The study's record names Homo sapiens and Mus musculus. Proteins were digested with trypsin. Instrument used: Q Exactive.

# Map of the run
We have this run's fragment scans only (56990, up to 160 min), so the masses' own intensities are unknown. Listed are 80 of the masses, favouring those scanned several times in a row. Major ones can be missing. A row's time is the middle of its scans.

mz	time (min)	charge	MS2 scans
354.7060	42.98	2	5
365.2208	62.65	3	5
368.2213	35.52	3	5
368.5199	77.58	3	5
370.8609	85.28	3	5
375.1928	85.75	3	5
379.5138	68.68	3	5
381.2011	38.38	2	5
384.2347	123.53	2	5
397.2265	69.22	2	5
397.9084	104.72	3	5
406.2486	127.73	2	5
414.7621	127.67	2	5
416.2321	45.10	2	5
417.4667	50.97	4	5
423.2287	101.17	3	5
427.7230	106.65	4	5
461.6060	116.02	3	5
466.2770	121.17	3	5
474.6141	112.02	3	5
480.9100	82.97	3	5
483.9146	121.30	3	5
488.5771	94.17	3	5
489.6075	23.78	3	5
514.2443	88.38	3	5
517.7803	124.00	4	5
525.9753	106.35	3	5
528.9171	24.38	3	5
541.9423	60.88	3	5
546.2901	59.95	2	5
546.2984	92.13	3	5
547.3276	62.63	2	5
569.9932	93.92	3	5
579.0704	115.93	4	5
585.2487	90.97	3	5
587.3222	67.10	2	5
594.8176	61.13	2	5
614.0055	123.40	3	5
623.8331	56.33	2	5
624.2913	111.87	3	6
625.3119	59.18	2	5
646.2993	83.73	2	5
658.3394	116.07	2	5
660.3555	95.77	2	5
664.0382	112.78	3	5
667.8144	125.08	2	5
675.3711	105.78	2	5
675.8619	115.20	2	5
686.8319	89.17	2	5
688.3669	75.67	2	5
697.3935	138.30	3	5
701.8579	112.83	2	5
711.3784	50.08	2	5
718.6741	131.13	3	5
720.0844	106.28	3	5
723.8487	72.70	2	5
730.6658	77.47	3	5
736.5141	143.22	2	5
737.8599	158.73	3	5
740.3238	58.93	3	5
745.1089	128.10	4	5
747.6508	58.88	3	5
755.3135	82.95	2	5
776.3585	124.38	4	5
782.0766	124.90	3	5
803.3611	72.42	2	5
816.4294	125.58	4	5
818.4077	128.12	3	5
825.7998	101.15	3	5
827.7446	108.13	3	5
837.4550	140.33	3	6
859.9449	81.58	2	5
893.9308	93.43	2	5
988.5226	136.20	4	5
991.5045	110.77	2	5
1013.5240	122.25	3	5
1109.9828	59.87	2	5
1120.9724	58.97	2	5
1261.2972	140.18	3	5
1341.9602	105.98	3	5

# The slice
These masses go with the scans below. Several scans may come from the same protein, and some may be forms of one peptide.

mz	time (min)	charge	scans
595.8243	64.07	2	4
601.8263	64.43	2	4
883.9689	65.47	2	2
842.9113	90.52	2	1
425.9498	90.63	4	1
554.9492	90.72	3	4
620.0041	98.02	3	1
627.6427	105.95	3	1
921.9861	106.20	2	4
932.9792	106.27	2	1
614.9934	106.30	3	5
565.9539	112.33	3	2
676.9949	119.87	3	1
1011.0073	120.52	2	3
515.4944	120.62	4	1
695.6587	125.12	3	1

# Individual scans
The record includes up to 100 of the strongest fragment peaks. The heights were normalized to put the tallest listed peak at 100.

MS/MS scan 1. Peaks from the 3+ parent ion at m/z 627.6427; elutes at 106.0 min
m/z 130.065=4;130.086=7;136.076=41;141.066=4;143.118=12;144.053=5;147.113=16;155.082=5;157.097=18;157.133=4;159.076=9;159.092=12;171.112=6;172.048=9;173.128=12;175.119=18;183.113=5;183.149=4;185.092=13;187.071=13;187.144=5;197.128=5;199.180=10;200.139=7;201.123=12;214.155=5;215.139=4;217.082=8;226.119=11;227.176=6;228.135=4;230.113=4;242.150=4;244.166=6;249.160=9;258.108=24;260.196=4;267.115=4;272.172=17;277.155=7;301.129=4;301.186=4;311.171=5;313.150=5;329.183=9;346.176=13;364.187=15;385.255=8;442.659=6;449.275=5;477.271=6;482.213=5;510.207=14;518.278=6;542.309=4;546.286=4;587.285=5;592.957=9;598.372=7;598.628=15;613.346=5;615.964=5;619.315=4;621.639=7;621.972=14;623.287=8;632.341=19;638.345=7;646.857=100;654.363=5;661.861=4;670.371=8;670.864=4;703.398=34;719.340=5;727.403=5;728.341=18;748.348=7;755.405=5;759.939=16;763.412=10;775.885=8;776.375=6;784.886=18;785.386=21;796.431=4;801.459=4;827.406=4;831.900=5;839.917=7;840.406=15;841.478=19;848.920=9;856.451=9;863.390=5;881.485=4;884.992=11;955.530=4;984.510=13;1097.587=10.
Peptide: SPQISMSDIDLNLKGPK + a calcium ion in place of two protons (+37.947 Da) (site open) (fairly high)
From: Neuroblast differentiation-associated protein AHNAK (AHNAK, Q09666)
Peak labels:
ion	m/z
y1-NH3	130.086
y1	147.113
a2	157.097
b2	185.092
y2	244.166
y3	301.186
b3	313.150
y7++	385.255
y16+++	598.628
y11++	619.315
p-H2O+++	621.639
p-NH3+++	621.972
y13-H2O++	719.340
y13++	728.341
y14-H2O++	775.885
y14-NH3++	776.375
y14++	784.886
y14++ M+1	785.386
y15-H2O++	839.917
y15-NH3++	840.406
y15++	848.920

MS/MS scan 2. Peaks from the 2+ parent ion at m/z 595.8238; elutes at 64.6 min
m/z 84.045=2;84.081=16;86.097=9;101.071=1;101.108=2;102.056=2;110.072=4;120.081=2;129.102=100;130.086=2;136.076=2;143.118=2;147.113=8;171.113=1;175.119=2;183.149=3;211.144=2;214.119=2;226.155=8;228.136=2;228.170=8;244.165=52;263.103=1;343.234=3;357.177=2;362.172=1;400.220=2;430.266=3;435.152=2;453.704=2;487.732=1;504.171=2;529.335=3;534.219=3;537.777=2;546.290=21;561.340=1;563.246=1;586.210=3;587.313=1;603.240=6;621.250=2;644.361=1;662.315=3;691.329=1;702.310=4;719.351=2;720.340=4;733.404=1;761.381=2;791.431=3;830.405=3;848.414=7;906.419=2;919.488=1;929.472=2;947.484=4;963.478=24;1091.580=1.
Peptide: VKGDFDVSVPK (high)
From: Neuroblast differentiation-associated protein AHNAK (AHNAK, Q09666)
Peak labels:
ion	m/z
imm K-NH3	84.081
imm K	101.108
imm F	120.081
y1-H2O	129.102
y1-NH3	130.086
y1	147.113
b2-NH3	211.144
y2-H2O	226.155
b2	228.170
y2	244.165
int. DF	263.103
y3	343.234
int. FDV	362.172
b4	400.220
y4	430.266
int. GDFD	435.152
y5	529.335
y10-NH3++	537.777
y10++	546.290
p-NH3++	587.313
y6	644.361
b6	662.315
b7	761.381
y7	791.431
b8-H2O	830.405
b8	848.414
a9	919.488
b9-H2O	929.472
b9	947.484
y9	963.478
y10	1091.580

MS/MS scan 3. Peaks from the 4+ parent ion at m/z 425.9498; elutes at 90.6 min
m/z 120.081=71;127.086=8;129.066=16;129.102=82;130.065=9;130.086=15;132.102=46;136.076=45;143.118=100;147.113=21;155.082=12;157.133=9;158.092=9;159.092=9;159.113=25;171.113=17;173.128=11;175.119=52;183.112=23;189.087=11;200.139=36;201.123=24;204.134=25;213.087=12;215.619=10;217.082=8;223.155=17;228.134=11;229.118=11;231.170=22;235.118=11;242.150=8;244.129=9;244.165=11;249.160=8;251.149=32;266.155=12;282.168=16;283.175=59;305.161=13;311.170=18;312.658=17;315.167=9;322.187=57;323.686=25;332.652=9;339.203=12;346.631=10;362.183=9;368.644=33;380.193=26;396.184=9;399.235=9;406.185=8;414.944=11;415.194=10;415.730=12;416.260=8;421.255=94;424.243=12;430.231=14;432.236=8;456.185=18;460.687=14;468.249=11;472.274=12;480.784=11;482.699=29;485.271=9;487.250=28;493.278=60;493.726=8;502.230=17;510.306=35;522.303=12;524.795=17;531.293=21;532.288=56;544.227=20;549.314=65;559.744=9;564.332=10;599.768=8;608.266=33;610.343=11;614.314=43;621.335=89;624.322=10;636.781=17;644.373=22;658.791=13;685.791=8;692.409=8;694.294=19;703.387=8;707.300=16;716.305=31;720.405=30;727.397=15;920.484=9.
Peptide: VGIDTPDIDIHGPEGK with a calcium ion in place of two protons (+37.947 Da); the site is not settled (fairly high)
From: Neuroblast differentiation-associated protein AHNAK (AHNAK, Q09666)
Peak labels:
ion	m/z
a2	129.102
y1-NH3	130.086
y1	147.113
y2	204.134
y4++	215.619
y5++	244.129
y6++	312.658
y3-H2O	315.167
y4	430.231
b5-H2O	468.249
y5	487.250
y9++	502.230
y10++	559.744
y11++	608.266
y12++	658.791
y13-H2O++	707.300
y13++	716.305

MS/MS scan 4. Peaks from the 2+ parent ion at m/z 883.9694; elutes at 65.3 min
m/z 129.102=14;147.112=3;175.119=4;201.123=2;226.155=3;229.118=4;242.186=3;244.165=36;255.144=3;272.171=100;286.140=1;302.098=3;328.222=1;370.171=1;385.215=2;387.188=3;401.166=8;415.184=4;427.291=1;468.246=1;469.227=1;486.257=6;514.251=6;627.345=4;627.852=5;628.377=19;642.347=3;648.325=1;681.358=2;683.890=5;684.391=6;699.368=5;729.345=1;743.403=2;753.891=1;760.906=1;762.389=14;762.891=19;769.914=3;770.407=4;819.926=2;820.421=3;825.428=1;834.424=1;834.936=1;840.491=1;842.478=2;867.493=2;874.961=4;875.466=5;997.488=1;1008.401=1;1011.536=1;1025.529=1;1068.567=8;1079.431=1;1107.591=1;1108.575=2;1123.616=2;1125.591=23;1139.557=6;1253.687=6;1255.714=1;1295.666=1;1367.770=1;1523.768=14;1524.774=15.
Peptide: VEGDLKGPEVDIRDPK (high)
From: Neuroblast differentiation-associated protein AHNAK (AHNAK, Q09666)
Peak labels:
ion	m/z
y1-H2O	129.102
y1	147.112
a2	201.123
y2-H2O	226.155
b2	229.118
int. LK	242.186
y2	244.165
b3	286.140
int. EGD	302.098
b4	401.166
int. EGDL	415.184
y8++	486.257
b5	514.251
y11++	627.345
y11++ M+1	627.852
y5	628.377
b6	642.347
b7-H2O	681.358
y12++	683.890
y12++ M+1	684.391
b7	699.368
y6	743.403
y14-H2O++	760.906
b14++	762.389
b14++ M+1	762.891
y14++	769.914
y15-H2O++	825.428
y15++	834.424
y7	842.478
p-H2O++	874.961
p-H2O++ M+1	875.466
y9	1068.567
y10	1125.591
b11	1139.557
y11	1253.687
b14	1523.768
b14 M+1	1524.774

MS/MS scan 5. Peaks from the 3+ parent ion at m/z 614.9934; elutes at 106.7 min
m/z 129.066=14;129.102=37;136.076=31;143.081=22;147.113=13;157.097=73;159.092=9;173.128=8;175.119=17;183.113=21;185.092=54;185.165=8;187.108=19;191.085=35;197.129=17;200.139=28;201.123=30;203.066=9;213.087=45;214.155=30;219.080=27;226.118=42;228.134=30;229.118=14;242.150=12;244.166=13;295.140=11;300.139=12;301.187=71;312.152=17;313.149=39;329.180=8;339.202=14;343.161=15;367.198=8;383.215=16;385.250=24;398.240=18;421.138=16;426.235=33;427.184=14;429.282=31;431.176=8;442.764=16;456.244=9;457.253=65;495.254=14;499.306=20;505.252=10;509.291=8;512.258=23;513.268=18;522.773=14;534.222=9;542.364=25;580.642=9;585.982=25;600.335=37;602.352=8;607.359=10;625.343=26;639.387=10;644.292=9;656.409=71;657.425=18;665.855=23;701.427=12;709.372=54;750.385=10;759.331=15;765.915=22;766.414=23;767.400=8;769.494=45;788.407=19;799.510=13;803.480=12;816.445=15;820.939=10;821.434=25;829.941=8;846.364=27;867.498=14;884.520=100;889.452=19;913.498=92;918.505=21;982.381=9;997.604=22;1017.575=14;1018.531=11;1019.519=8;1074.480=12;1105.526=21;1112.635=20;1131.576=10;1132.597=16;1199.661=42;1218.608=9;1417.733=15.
Relative to scan 1, the neutral mass is about 37.95 Da lighter. The peaks in common include that scan's b2, b3, y1, y2, y3 and y7++. Moved by the same mass, divided by the ion's charge: scan 1's y11++ to 600.335, y13++ to 709.372, y14++ to 765.915, y15++ to 829.941, y16+++ to 585.982.
Peptide: SPQISMSDIDLNLKGPK (high)
From: Neuroblast differentiation-associated protein AHNAK (AHNAK, Q09666)
Peak labels:
ion	m/z
y1-H2O	129.102
y1	147.113
a2	157.097
int. IS-CO	173.128
int. IS-H2O	183.113
b2	185.092
int. SM-CO	191.085
int. LN-CO	200.139
int. IS	201.123
int. SD	203.066
int. QI-CO	214.155
int. SM	219.080
int. PQ	226.118
int. LN	228.134
int. DI	229.118
int. QI	242.150
y2	244.166
b3-H2O	295.140
y3	301.187
b3	313.149
int. QIS	329.180
int. PQI	339.202
int. DLN	343.161
y7++	385.250
a4	398.240
int. SMSD	421.138
b4	426.235
y4	429.282
int. SDID	431.176
y8++	442.764
int. IDLN	456.244
b5-H2O	495.254
y9++	499.306
b5	513.268
y5	542.364
y16+++	585.982
y11++	600.335
y6-NH3	639.387
y6	656.409
y12++	665.855
y13++	709.372
y14++	765.915
y14++ M+1	766.414
y7	769.494
y15-H2O++	820.939
y15-NH3++	821.434
y15++	829.941
b8	846.364
y8-NH3	867.498
y8	884.520
y9	997.604
b10	1074.480
y10	1112.635
y11	1199.661
y13	1417.733

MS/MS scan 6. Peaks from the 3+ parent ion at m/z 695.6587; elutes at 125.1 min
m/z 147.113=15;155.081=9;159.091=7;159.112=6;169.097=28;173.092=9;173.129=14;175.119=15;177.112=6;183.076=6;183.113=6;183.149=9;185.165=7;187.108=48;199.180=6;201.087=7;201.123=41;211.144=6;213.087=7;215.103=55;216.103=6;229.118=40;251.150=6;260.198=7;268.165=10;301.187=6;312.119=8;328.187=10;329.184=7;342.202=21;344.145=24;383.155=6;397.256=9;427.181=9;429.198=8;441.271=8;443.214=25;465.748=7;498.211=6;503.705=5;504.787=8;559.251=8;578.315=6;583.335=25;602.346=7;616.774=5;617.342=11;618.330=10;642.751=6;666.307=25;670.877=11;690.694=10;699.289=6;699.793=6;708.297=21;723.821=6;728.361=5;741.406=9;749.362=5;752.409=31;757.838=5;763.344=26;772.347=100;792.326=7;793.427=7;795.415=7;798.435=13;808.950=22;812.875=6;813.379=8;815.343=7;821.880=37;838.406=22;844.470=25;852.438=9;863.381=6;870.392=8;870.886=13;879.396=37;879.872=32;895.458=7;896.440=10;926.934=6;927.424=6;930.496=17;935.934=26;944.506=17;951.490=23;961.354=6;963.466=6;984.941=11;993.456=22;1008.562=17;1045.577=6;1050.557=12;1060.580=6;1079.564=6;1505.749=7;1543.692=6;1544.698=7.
Peptide: VDIDVPDVDVQGPDWHLK with a calcium ion in place of two protons (+37.947 Da) (unlocalised) (fairly high)
From: Neuroblast differentiation-associated protein AHNAK (AHNAK, Q09666)
Peak labels:
ion	m/z
y1	147.113
int. GP	155.081
imm W	159.091
a2	187.108
int. DI-CO	201.123
int. PD	213.087
b2	215.103
int. DI	229.118
int. HL	251.150
y2	260.198
b3	328.187
int. DID	344.145
y3	397.256
int. DVPD	427.181
b4	443.214
y4	583.335
y10++	616.774
y11++	666.307
y12++	723.821
y13-H2O++	763.344
y13++	772.347
y6	795.415
y14-H2O++	812.875
y14-H2O++ M+1	813.379
y14++	821.880
y7	852.438
y15-H2O++	870.392
y15-NH3++	870.886
y15++	879.396
y16-H2O++	926.934
y16-NH3++	927.424
y16++	935.934
y8-NH3	963.466
y17-NH3++	984.941
y17++	993.456
y9	1079.564
y13	1543.692
y13 M+1	1544.698

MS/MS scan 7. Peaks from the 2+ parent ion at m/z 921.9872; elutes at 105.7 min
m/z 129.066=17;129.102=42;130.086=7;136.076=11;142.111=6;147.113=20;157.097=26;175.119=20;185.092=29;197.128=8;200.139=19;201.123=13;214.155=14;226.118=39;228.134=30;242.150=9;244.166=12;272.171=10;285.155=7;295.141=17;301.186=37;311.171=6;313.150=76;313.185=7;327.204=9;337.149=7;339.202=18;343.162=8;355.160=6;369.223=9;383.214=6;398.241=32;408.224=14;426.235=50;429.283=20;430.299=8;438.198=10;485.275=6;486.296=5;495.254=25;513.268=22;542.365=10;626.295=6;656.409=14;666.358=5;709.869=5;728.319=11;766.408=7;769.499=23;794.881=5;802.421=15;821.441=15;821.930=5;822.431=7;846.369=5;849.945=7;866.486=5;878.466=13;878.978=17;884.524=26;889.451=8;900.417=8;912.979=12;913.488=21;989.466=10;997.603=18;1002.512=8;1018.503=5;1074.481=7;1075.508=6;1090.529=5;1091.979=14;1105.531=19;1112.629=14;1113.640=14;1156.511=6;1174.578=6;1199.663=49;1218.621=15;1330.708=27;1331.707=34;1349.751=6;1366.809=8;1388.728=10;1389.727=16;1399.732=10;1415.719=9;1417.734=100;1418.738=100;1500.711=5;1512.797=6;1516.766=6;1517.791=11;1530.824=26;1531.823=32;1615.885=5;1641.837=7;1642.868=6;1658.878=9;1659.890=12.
Same neutral mass as scan 5, at another charge. Shared peaks include that scan's y5, y6, y7, y8, y9, y10, y11 and y13.
Peptide: SPQISMSDIDLNLKGPK (high)
From: Neuroblast differentiation-associated protein AHNAK (AHNAK, Q09666)
Peak labels:
ion	m/z
y1-H2O	129.102
y1-NH3	130.086
y1	147.113
a2	157.097
b2	185.092
int. LN-CO	200.139
int. IS	201.123
int. QI-CO	214.155
int. PQ	226.118
int. LN	228.134
int. QI	242.150
y2	244.166
a3	285.155
b3-H2O	295.141
y3	301.186
b3	313.150
int. PQI	339.202
int. DLN	343.162
a4	398.241
b4-H2O	408.224
b4	426.235
y4	429.283
a5	485.275
b5-H2O	495.254
b5	513.268
y5	542.365
b6-H2O	626.295
y6	656.409
y7	769.499
b8	846.369
y16++	878.466
y8	884.524
p-H2O++	912.979
p-H2O++ M+1	913.488
y9	997.603
b10	1074.481
y10	1112.629
y10 M+1	1113.640
y11	1199.663
y12	1330.708
y12 M+1	1331.707
y13-H2O	1399.732
y13	1417.734
y13 M+1	1418.738
y14-H2O	1512.797
y14	1530.824
y14 M+1	1531.823
y15-NH3	1641.837
y15	1658.878
y15 M+1	1659.890

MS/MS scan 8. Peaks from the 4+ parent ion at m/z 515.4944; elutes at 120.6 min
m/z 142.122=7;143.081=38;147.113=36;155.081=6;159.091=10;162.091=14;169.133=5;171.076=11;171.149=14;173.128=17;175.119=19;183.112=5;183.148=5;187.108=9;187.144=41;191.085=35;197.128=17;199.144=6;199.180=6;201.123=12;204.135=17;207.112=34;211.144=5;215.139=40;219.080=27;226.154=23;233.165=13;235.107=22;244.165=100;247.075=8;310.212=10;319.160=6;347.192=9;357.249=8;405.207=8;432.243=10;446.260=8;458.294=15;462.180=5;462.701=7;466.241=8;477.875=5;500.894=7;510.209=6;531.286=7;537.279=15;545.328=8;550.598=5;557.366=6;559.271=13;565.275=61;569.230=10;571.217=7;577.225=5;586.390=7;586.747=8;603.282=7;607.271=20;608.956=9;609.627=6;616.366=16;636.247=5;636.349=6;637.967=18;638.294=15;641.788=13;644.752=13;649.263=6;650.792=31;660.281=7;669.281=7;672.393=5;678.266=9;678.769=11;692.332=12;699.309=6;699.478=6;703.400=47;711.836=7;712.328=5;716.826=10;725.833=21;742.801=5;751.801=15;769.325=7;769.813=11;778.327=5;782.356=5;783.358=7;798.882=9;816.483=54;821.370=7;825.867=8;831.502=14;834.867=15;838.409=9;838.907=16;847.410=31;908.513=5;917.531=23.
Peptide: FSMPGFKGEGPDVDVTLPK with a calcium ion in place of two protons (+37.947 Da) (unlocalised) (fairly high)
From: Neuroblast differentiation-associated protein AHNAK (AHNAK, Q09666)
Peak labels:
ion	m/z
y1	147.113
a2	207.112
y2-H2O	226.154
b2	235.107
y2	244.165
y3	357.249
y4	458.294
y5	557.366
y16+++	565.275
y17+++	608.956
y18+++	637.967
b12++	644.752
y6	672.393
b14-H2O++	742.801
b14++	751.801
y15++	798.882
y16-H2O++	838.409
y16-H2O++ M+1	838.907
y16++	847.410

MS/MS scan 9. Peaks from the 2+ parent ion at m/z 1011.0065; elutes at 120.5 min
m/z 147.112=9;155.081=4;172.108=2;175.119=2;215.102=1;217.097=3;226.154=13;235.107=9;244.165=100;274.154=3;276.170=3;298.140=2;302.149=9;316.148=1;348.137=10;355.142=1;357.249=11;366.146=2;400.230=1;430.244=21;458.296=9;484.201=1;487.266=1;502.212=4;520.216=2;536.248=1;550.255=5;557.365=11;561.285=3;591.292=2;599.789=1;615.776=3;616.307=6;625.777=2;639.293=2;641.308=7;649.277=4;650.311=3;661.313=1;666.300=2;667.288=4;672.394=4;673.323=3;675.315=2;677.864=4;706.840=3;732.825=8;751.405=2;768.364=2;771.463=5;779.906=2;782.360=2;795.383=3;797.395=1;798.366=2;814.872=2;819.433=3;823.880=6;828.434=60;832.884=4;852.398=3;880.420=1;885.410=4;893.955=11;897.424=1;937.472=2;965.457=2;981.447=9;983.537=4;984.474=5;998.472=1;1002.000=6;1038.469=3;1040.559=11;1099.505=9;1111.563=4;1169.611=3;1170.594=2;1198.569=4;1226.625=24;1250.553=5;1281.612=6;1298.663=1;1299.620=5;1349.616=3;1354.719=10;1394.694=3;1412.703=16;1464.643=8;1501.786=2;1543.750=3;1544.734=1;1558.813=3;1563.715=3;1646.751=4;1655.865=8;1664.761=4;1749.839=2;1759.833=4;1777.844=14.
Compared with scan 8, this peptide measures about 37.95 Da lighter. The peaks in common include that scan's b2, y1, y2, y3, y4, y5 and y6. Moved by the same mass, divided by the ion's charge: that scan's b12++ to 625.777, b14++ to 732.825, y15++ to 779.906, y16++ to 828.434.
Peptide: FSMPGFKGEGPDVDVTLPK (high)
From: Neuroblast differentiation-associated protein AHNAK (AHNAK, Q09666)
Peak labels:
ion	m/z
y1	147.112
int. PG	155.081
int. DV	215.102
b2-H2O	217.097
y2-H2O	226.154
b2	235.107
y2	244.165
int. FK	276.170
int. DVT-H2O	298.140
int. PGF	302.149
int. DVT	316.148
b3-H2O	348.137
y3	357.249
b3	366.146
int. PGFK	430.244
y4	458.296
int. PGFKG	487.266
b5-H2O	502.212
b5	520.216
y5	557.365
int. PGFKGE	616.307
b12++	625.777
a6	639.293
b6-H2O	649.277
b13-H2O++	666.300
b6	667.288
y6	672.394
b13++	675.315
y13++	677.864
b14++	732.825
y7	771.463
y15++	779.906
b15++	782.360
b7	795.383
y16-H2O++	819.433
b16-H2O++	823.880
y16++	828.434
b16++	832.884
b8	852.398
b17-H2O++	880.420
y17++	893.955
y18++	937.472
b9	981.447
y9	983.537
p-H2O++	1002.000
b10	1038.469
y10	1040.559
y11	1169.611
y12	1226.625
b12	1250.553
b13	1349.616
y13	1354.719
b14	1464.643
y14	1501.786
y15	1558.813
b15	1563.715
b16-H2O	1646.751
y16	1655.865
b16	1664.761
a17	1749.839
b17-H2O	1759.833
b17	1777.844

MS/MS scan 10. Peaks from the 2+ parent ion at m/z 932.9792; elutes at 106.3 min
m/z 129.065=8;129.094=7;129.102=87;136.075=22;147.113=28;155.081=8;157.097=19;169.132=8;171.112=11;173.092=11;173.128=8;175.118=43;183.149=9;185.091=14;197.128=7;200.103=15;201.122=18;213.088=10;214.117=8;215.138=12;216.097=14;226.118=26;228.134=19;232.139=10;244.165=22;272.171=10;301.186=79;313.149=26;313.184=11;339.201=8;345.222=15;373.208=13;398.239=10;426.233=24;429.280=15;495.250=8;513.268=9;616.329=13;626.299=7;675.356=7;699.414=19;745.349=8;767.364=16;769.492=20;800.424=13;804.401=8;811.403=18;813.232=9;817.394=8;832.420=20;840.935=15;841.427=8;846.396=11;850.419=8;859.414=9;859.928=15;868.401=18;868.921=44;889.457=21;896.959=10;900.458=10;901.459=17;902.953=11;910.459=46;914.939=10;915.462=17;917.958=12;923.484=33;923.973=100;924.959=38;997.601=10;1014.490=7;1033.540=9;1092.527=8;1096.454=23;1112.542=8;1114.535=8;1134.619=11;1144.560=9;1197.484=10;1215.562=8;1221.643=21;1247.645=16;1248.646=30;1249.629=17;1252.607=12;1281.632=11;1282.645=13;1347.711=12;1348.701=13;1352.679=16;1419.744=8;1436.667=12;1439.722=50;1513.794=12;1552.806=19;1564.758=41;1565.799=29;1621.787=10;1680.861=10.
Against scan 7, this peptide measures about 21.98 Da heavier. Recurring here: that scan's b4, b5, y1, y2, y3, y4, y7 and y9. Shifted by that mass: scan 7's b10 to 1096.454, y10 to 1134.619, y11 to 1221.643, y12 to 1352.679, y13 to 1439.722.
Peptide: SPQISMSDIDLNLKGPK, carrying a sodium ion in place of a proton (+21.982 Da) at an undetermined site (fairly high)
From: Neuroblast differentiation-associated protein AHNAK (AHNAK, Q09666)
Peak labels:
ion	m/z
y1-H2O	129.102
y1	147.113
a2	157.097
b2	185.091
y2	244.165
y3	301.186
b3	313.149
int. PQI	339.201
a4	398.239
b4	426.233
y4	429.280
b5-H2O	495.250
b5	513.268
b6-H2O	626.299
y7	769.492
b15++	811.403
y15-NH3++	832.420
y15++	840.935
b16++	859.928
y16++	889.457
p-H2O++	923.973
y9	997.601
b10	1096.454
y10	1134.619
y11	1221.643
y12	1352.679
b13	1436.667
y13	1439.722
y14	1552.806
b14	1564.758
b15	1621.787
y15	1680.861

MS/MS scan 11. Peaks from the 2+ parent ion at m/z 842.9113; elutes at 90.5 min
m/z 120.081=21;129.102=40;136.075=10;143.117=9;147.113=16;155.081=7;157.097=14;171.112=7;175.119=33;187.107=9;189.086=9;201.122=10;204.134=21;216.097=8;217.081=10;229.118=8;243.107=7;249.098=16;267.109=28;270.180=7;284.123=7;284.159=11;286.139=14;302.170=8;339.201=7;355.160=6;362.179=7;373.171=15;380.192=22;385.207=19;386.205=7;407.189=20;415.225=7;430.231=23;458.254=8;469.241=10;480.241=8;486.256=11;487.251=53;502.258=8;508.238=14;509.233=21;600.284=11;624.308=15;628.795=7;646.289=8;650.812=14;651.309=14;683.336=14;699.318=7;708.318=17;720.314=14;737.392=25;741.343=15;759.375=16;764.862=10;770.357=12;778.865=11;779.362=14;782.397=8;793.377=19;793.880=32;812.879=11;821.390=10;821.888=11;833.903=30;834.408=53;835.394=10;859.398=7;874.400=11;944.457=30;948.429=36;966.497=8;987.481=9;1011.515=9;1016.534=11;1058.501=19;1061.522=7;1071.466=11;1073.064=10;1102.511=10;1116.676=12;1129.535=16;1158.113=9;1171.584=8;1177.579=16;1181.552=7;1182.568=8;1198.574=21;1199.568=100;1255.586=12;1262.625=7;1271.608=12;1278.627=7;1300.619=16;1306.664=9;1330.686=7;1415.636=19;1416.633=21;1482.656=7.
Against scan 3, this peptide measures about 15.96 Da lighter. Recurring here: that scan's y1, y2, y4 and y5. Moved by the same mass, divided by the ion's charge: scan 3's y11++ to 600.284, y12++ to 650.812, y13++ to 708.318.
Peptide: VGIDTPDIDIHGPEGK, carrying a sodium ion in place of a proton (+21.982 Da) at an undetermined site (fairly high)
From: Neuroblast differentiation-associated protein AHNAK (AHNAK, Q09666)
Peak labels:
ion	m/z
a2	129.102
int. GI-CO	143.117
y1	147.113
int. GP	155.081
b2	157.097
int. GI	171.112
y2-NH3	187.107
int. DT-CO	189.086
int. ID-CO	201.122
y2	204.134
int. DT	217.081
int. ID	229.118
b3	270.180
int. GPE	284.123
int. GID	286.139
b4	385.207
y4	430.231
y5-H2O	469.241
b5	486.256
y5	487.251
y11++	600.284
y6	624.308
y12++	650.812
y12++ M+1	651.309
y13-H2O++	699.318
y13++	708.318
y7	737.392
b14++	741.343
y14++	764.862
y15++	793.377
y15++ M+1	793.880
p-H2O++	833.903
p-NH3++	834.408
y8	874.400
b9	948.429
y9	987.481
b10	1061.522
y10	1102.511
y11-H2O	1181.552
b11	1198.574
y11	1199.568
b12	1255.586
y12	1300.619
y13	1415.636
y13 M+1	1416.633

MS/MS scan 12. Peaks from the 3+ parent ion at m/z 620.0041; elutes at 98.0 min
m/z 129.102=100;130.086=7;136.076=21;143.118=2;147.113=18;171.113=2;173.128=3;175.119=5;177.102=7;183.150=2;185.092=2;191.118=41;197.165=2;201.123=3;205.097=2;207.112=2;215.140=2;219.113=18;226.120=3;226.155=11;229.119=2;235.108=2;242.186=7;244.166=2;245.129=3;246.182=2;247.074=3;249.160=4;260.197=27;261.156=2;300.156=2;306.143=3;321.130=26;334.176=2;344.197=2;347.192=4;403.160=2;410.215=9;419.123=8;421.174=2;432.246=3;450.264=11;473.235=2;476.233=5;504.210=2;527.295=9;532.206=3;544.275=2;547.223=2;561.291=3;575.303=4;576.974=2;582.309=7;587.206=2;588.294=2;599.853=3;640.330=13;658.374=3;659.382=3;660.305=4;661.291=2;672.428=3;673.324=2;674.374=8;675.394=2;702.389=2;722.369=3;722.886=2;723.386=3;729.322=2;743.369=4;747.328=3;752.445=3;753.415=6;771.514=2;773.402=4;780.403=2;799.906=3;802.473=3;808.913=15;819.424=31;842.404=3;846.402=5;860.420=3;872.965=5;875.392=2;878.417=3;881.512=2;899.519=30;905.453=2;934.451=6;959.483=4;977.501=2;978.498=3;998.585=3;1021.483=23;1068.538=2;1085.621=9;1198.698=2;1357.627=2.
Peptide: IKGDMDISVPKLEGDLK (high)
From: Neuroblast differentiation-associated protein AHNAK (AHNAK, Q09666)
Peak labels:
ion	m/z
y1-H2O	129.102
y1-NH3	130.086
y1	147.113
b2	242.186
y2	260.197
int. LEG	300.156
int. GDMD	419.123
y4	432.246
y8++	450.264
y5	561.291
y16+++	582.309
y11++	599.853
int. PKLEGD	640.330
b6	660.305
y6	674.374
y13++	722.886
y13++ M+1	723.386
y14++	780.403
b15++	799.906
y7	802.473
y15++	808.913
b8-H2O	842.404
b8	860.420
y16++	872.965
y8-H2O	881.512
y8	899.519
b9	959.483
y9	998.585
y10	1085.621
y11	1198.698

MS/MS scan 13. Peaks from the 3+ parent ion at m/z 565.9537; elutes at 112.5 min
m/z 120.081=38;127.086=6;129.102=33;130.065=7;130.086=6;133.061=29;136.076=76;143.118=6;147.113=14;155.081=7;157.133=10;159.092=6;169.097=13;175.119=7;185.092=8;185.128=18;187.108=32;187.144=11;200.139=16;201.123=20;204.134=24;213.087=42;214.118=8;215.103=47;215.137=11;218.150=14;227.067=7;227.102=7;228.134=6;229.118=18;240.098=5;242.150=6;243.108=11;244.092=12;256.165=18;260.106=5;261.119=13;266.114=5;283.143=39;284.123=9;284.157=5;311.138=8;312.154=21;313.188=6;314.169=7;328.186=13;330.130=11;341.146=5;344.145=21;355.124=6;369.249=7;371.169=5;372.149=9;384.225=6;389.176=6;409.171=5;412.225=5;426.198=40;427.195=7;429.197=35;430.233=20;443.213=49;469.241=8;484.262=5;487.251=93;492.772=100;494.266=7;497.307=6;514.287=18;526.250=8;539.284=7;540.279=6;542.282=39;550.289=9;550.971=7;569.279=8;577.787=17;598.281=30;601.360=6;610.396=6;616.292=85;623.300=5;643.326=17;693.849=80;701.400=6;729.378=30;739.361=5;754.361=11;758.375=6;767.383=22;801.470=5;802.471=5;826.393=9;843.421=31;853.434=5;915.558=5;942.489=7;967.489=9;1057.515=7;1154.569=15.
Peptide: VDIDVPDVNIEGPDAK (medium); else VDVDIPDVNIEGPDAK (very low)
Different peptides fit this precursor.
From: Neuroblast differentiation-associated protein AHNAK (AHNAK, Q09666), if the peptide is right
Peak labels, assuming the first:
ion	m/z
y1-H2O	129.102
y1-NH3	130.086
y1	147.113
a2	187.108
y2-H2O	200.139
y2-NH3	201.123
b2	215.103
y2	218.150
int. EGP-H2O	266.114
int. EGP	284.123
int. DVP	312.154
b3	328.186
int. GPDA	341.146
int. DID	344.145
int. PDVN	426.198
y4	430.233
b4	443.213
y5-H2O	469.241
y5	487.251
a5	514.287
int. PDVNI	539.284
b5	542.282
y11-NH3++	569.279
y11++	577.787
y6-H2O	598.281
y6	616.292
y7	729.378
b7	754.361
y8-NH3	826.393
y8	843.421
b8	853.434
y9	942.489
y10	1057.515
y11	1154.569

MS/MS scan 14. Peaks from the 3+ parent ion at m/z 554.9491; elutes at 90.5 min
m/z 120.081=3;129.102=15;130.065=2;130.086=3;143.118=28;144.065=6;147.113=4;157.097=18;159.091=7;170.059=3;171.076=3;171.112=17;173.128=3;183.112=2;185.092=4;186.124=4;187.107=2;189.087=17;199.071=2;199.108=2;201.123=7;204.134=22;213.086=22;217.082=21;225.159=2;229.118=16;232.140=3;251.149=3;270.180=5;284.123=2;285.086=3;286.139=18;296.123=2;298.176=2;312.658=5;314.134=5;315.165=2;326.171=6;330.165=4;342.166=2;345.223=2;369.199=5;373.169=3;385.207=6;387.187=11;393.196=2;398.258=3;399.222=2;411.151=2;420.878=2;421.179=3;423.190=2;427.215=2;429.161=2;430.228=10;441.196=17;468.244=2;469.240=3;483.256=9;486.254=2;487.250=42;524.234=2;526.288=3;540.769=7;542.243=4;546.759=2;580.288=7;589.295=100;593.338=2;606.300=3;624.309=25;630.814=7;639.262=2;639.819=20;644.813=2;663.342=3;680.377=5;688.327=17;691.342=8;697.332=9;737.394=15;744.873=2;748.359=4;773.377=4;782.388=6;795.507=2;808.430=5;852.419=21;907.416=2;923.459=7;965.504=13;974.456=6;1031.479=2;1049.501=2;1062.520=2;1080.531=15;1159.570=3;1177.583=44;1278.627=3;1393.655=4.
Relative to scan 11, this peptide measures about 21.98 Da lighter. Recurring here: scan 11's b4, b5, y1, y2, y4, y5, y6 and y7. Moved by the same mass, divided by the ion's charge: that scan's y8 to 852.419, y9 to 965.504, y10 to 1080.531, y11 to 1177.583, y11++ to 589.295.
Peptide: VGIDTPDIDIHGPEGK (high)
From: Neuroblast differentiation-associated protein AHNAK (AHNAK, Q09666)
Peak labels:
ion	m/z
a2	129.102
y1-NH3	130.086
int. GI-CO	143.118
y1	147.113
b2	157.097
int. GI	171.112
int. PD-CO	185.092
y2-H2O	186.124
y2-NH3	187.107
int. DT-CO	189.087
int. DT-H2O	199.071
int. TP	199.108
int. ID-CO	201.123
y2	204.134
int. PD	213.086
int. DT	217.082
int. ID	229.118
int. IH	251.149
b3	270.180
int. GPE	284.123
int. GID	286.139
int. DTP-H2O	296.123
y6++	312.658
int. DTP	314.134
y3-H2O	315.165
int. PDI	326.171
int. IDT	330.165
y7++	369.199
b4	385.207
int. GIDT	387.187
int. IDTP	427.215
int. DTPD	429.161
y4	430.228
int. PDID	441.196
b5-H2O	468.244
y5-H2O	469.240
y9++	483.256
b5	486.254
y5	487.250
y10++	540.769
y11-H2O++	580.288
y11++	589.295
y6-H2O	606.300
y6	624.309
y12-H2O++	630.814
y12++	639.819
y13-H2O++	688.327
int. PDIDIH	691.342
y13++	697.332
y7	737.394
y14-H2O++	744.873
y15-H2O++	773.377
y15++	782.388
y8	852.419
y9	965.504
y10-H2O	1062.520
y10	1080.531
y11-H2O	1159.570
y11	1177.583
y12	1278.627
y13	1393.655

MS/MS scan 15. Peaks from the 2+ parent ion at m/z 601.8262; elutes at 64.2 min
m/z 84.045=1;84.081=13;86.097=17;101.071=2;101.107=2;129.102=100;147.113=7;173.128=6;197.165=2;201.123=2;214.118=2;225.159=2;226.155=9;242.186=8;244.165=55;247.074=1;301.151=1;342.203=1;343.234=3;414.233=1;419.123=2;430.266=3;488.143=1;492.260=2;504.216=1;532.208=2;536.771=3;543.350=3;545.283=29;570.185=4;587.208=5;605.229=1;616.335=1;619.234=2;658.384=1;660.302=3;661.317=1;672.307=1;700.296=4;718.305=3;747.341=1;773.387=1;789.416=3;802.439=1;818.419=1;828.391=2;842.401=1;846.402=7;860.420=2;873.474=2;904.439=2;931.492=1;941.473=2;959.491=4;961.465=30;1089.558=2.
Compared with scan 12, this peptide measures about 655.35 Da lighter. Shared peaks include that scan's b2, b6, b8, b9 and y1. Shifted by that mass: scan 12's y8 to 244.165 (y2 here), y9 to 343.234 (y3 here), y10 to 430.266 (y4 here), y11 to 543.350 (y5 here).
Peptide: IKGDMDISVPK (high)
From: Neuroblast differentiation-associated protein AHNAK (AHNAK, Q09666)
Peak labels:
ion	m/z
imm K-NH3	84.081
imm L/I	86.097
imm K	101.107
y1-H2O	129.102
y1	147.113
int. IS-CO	173.128
int. IS	201.123
b2-NH3	225.159
y2-H2O	226.155
b2	242.186
y2	244.165
int. DM	247.074
int. KGD	301.151
y3	343.234
b4	414.233
int. GDMD	419.123
y4	430.266
y10-NH3++	536.771
y5	543.350
b6	660.302
b7	773.387
y7	789.416
b8-H2O	842.401
b8	860.420
y8	904.439
a9	931.492
b9-H2O	941.473
b9	959.491
y9	961.465
y10	1089.558

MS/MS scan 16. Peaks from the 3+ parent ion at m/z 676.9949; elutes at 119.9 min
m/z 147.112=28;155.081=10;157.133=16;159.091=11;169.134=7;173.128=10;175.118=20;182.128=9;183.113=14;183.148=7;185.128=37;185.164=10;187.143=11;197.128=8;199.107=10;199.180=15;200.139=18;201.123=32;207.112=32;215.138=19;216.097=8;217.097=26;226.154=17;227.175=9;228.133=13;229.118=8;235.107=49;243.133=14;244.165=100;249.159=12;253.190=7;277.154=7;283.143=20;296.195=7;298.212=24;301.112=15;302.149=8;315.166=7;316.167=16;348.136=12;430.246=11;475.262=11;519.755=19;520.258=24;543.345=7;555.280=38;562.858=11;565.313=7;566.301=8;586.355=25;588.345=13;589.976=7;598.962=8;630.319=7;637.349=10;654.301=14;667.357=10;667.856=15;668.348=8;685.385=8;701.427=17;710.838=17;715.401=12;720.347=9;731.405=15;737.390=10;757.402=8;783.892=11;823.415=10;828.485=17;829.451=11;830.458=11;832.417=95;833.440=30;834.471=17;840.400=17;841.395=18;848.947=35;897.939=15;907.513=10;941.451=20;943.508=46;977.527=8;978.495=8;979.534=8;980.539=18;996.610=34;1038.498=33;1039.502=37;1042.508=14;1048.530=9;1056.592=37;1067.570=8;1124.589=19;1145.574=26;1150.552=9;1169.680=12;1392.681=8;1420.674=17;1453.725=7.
Peptide: FSMPGFKGEGPDVDVSLPK plus a sodium ion in place of a proton (+21.982 Da), site not determined (low)
From: Neuroblast differentiation-associated protein AHNAK (AHNAK, Q09666), if the peptide is right
Peak labels:
ion	m/z
y1	147.112
a2	207.112
b2-H2O	217.097
y2-H2O	226.154
b2	235.107
y2	244.165
int. PGF	302.149
int. KGE	315.166
b3-H2O	348.136
int. PGFK	430.246
y5	543.345
y16+++	555.280
y17+++	598.962
y15++	783.892
y16-H2O++	823.415
y16++	832.417
y17++	897.939
y18++	941.451
y10	1048.530

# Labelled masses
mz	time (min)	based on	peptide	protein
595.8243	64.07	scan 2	VKGDFDVSVPK	AHNAK
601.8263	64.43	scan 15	IKGDMDISVPK	AHNAK
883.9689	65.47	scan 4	VEGDLKGPEVDIRDPK	AHNAK
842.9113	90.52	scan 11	VGIDTPDIDIHGPEGK + a sodium ion in place of a proton (+21.982 Da) (site open)	AHNAK
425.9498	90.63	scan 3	VGIDTPDIDIHGPEGK, carrying a calcium ion in place of two protons (+37.947 Da) at an undetermined site	AHNAK
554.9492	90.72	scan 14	VGIDTPDIDIHGPEGK	AHNAK
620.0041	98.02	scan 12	IKGDMDISVPKLEGDLK	AHNAK
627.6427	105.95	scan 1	SPQISMSDIDLNLKGPK with a calcium ion in place of two protons (+37.947 Da) (unlocalised)	AHNAK
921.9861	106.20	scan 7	SPQISMSDIDLNLKGPK	AHNAK
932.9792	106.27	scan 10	SPQISMSDIDLNLKGPK with a sodium ion in place of a proton (+21.982 Da) (unlocalised)	AHNAK
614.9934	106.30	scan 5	SPQISMSDIDLNLKGPK	AHNAK
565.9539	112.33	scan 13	VDIDVPDVNIEGPDAK (uncertain)	AHNAK, if the peptide is right
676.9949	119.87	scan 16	FSMPGFKGEGPDVDVSLPK with a sodium ion in place of a proton (+21.982 Da); the site is not settled (only a guess)	AHNAK, if the peptide is right
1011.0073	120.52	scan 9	FSMPGFKGEGPDVDVTLPK	AHNAK
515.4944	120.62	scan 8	FSMPGFKGEGPDVDVTLPK + a calcium ion in place of two protons (+37.947 Da) (site open)	AHNAK
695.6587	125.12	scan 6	VDIDVPDVDVQGPDWHLK and a calcium ion in place of two protons (+37.947 Da), position not fixed by the fragments	AHNAK

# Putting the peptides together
- Scans 1, 2, 3, 4, 5, 6, 7, 8, 9, 10, 11, 12, 14 and 15: 8 peptides of Neuroblast differentiation-associated protein AHNAK (AHNAK, Q09666). These scans cover residues 4170-4187, 4324-4342, 4516-4549, 4560-4575, 4618-4633 and 4863-4873 of its 5890 residues. Scans 13 and 16 may belong here too.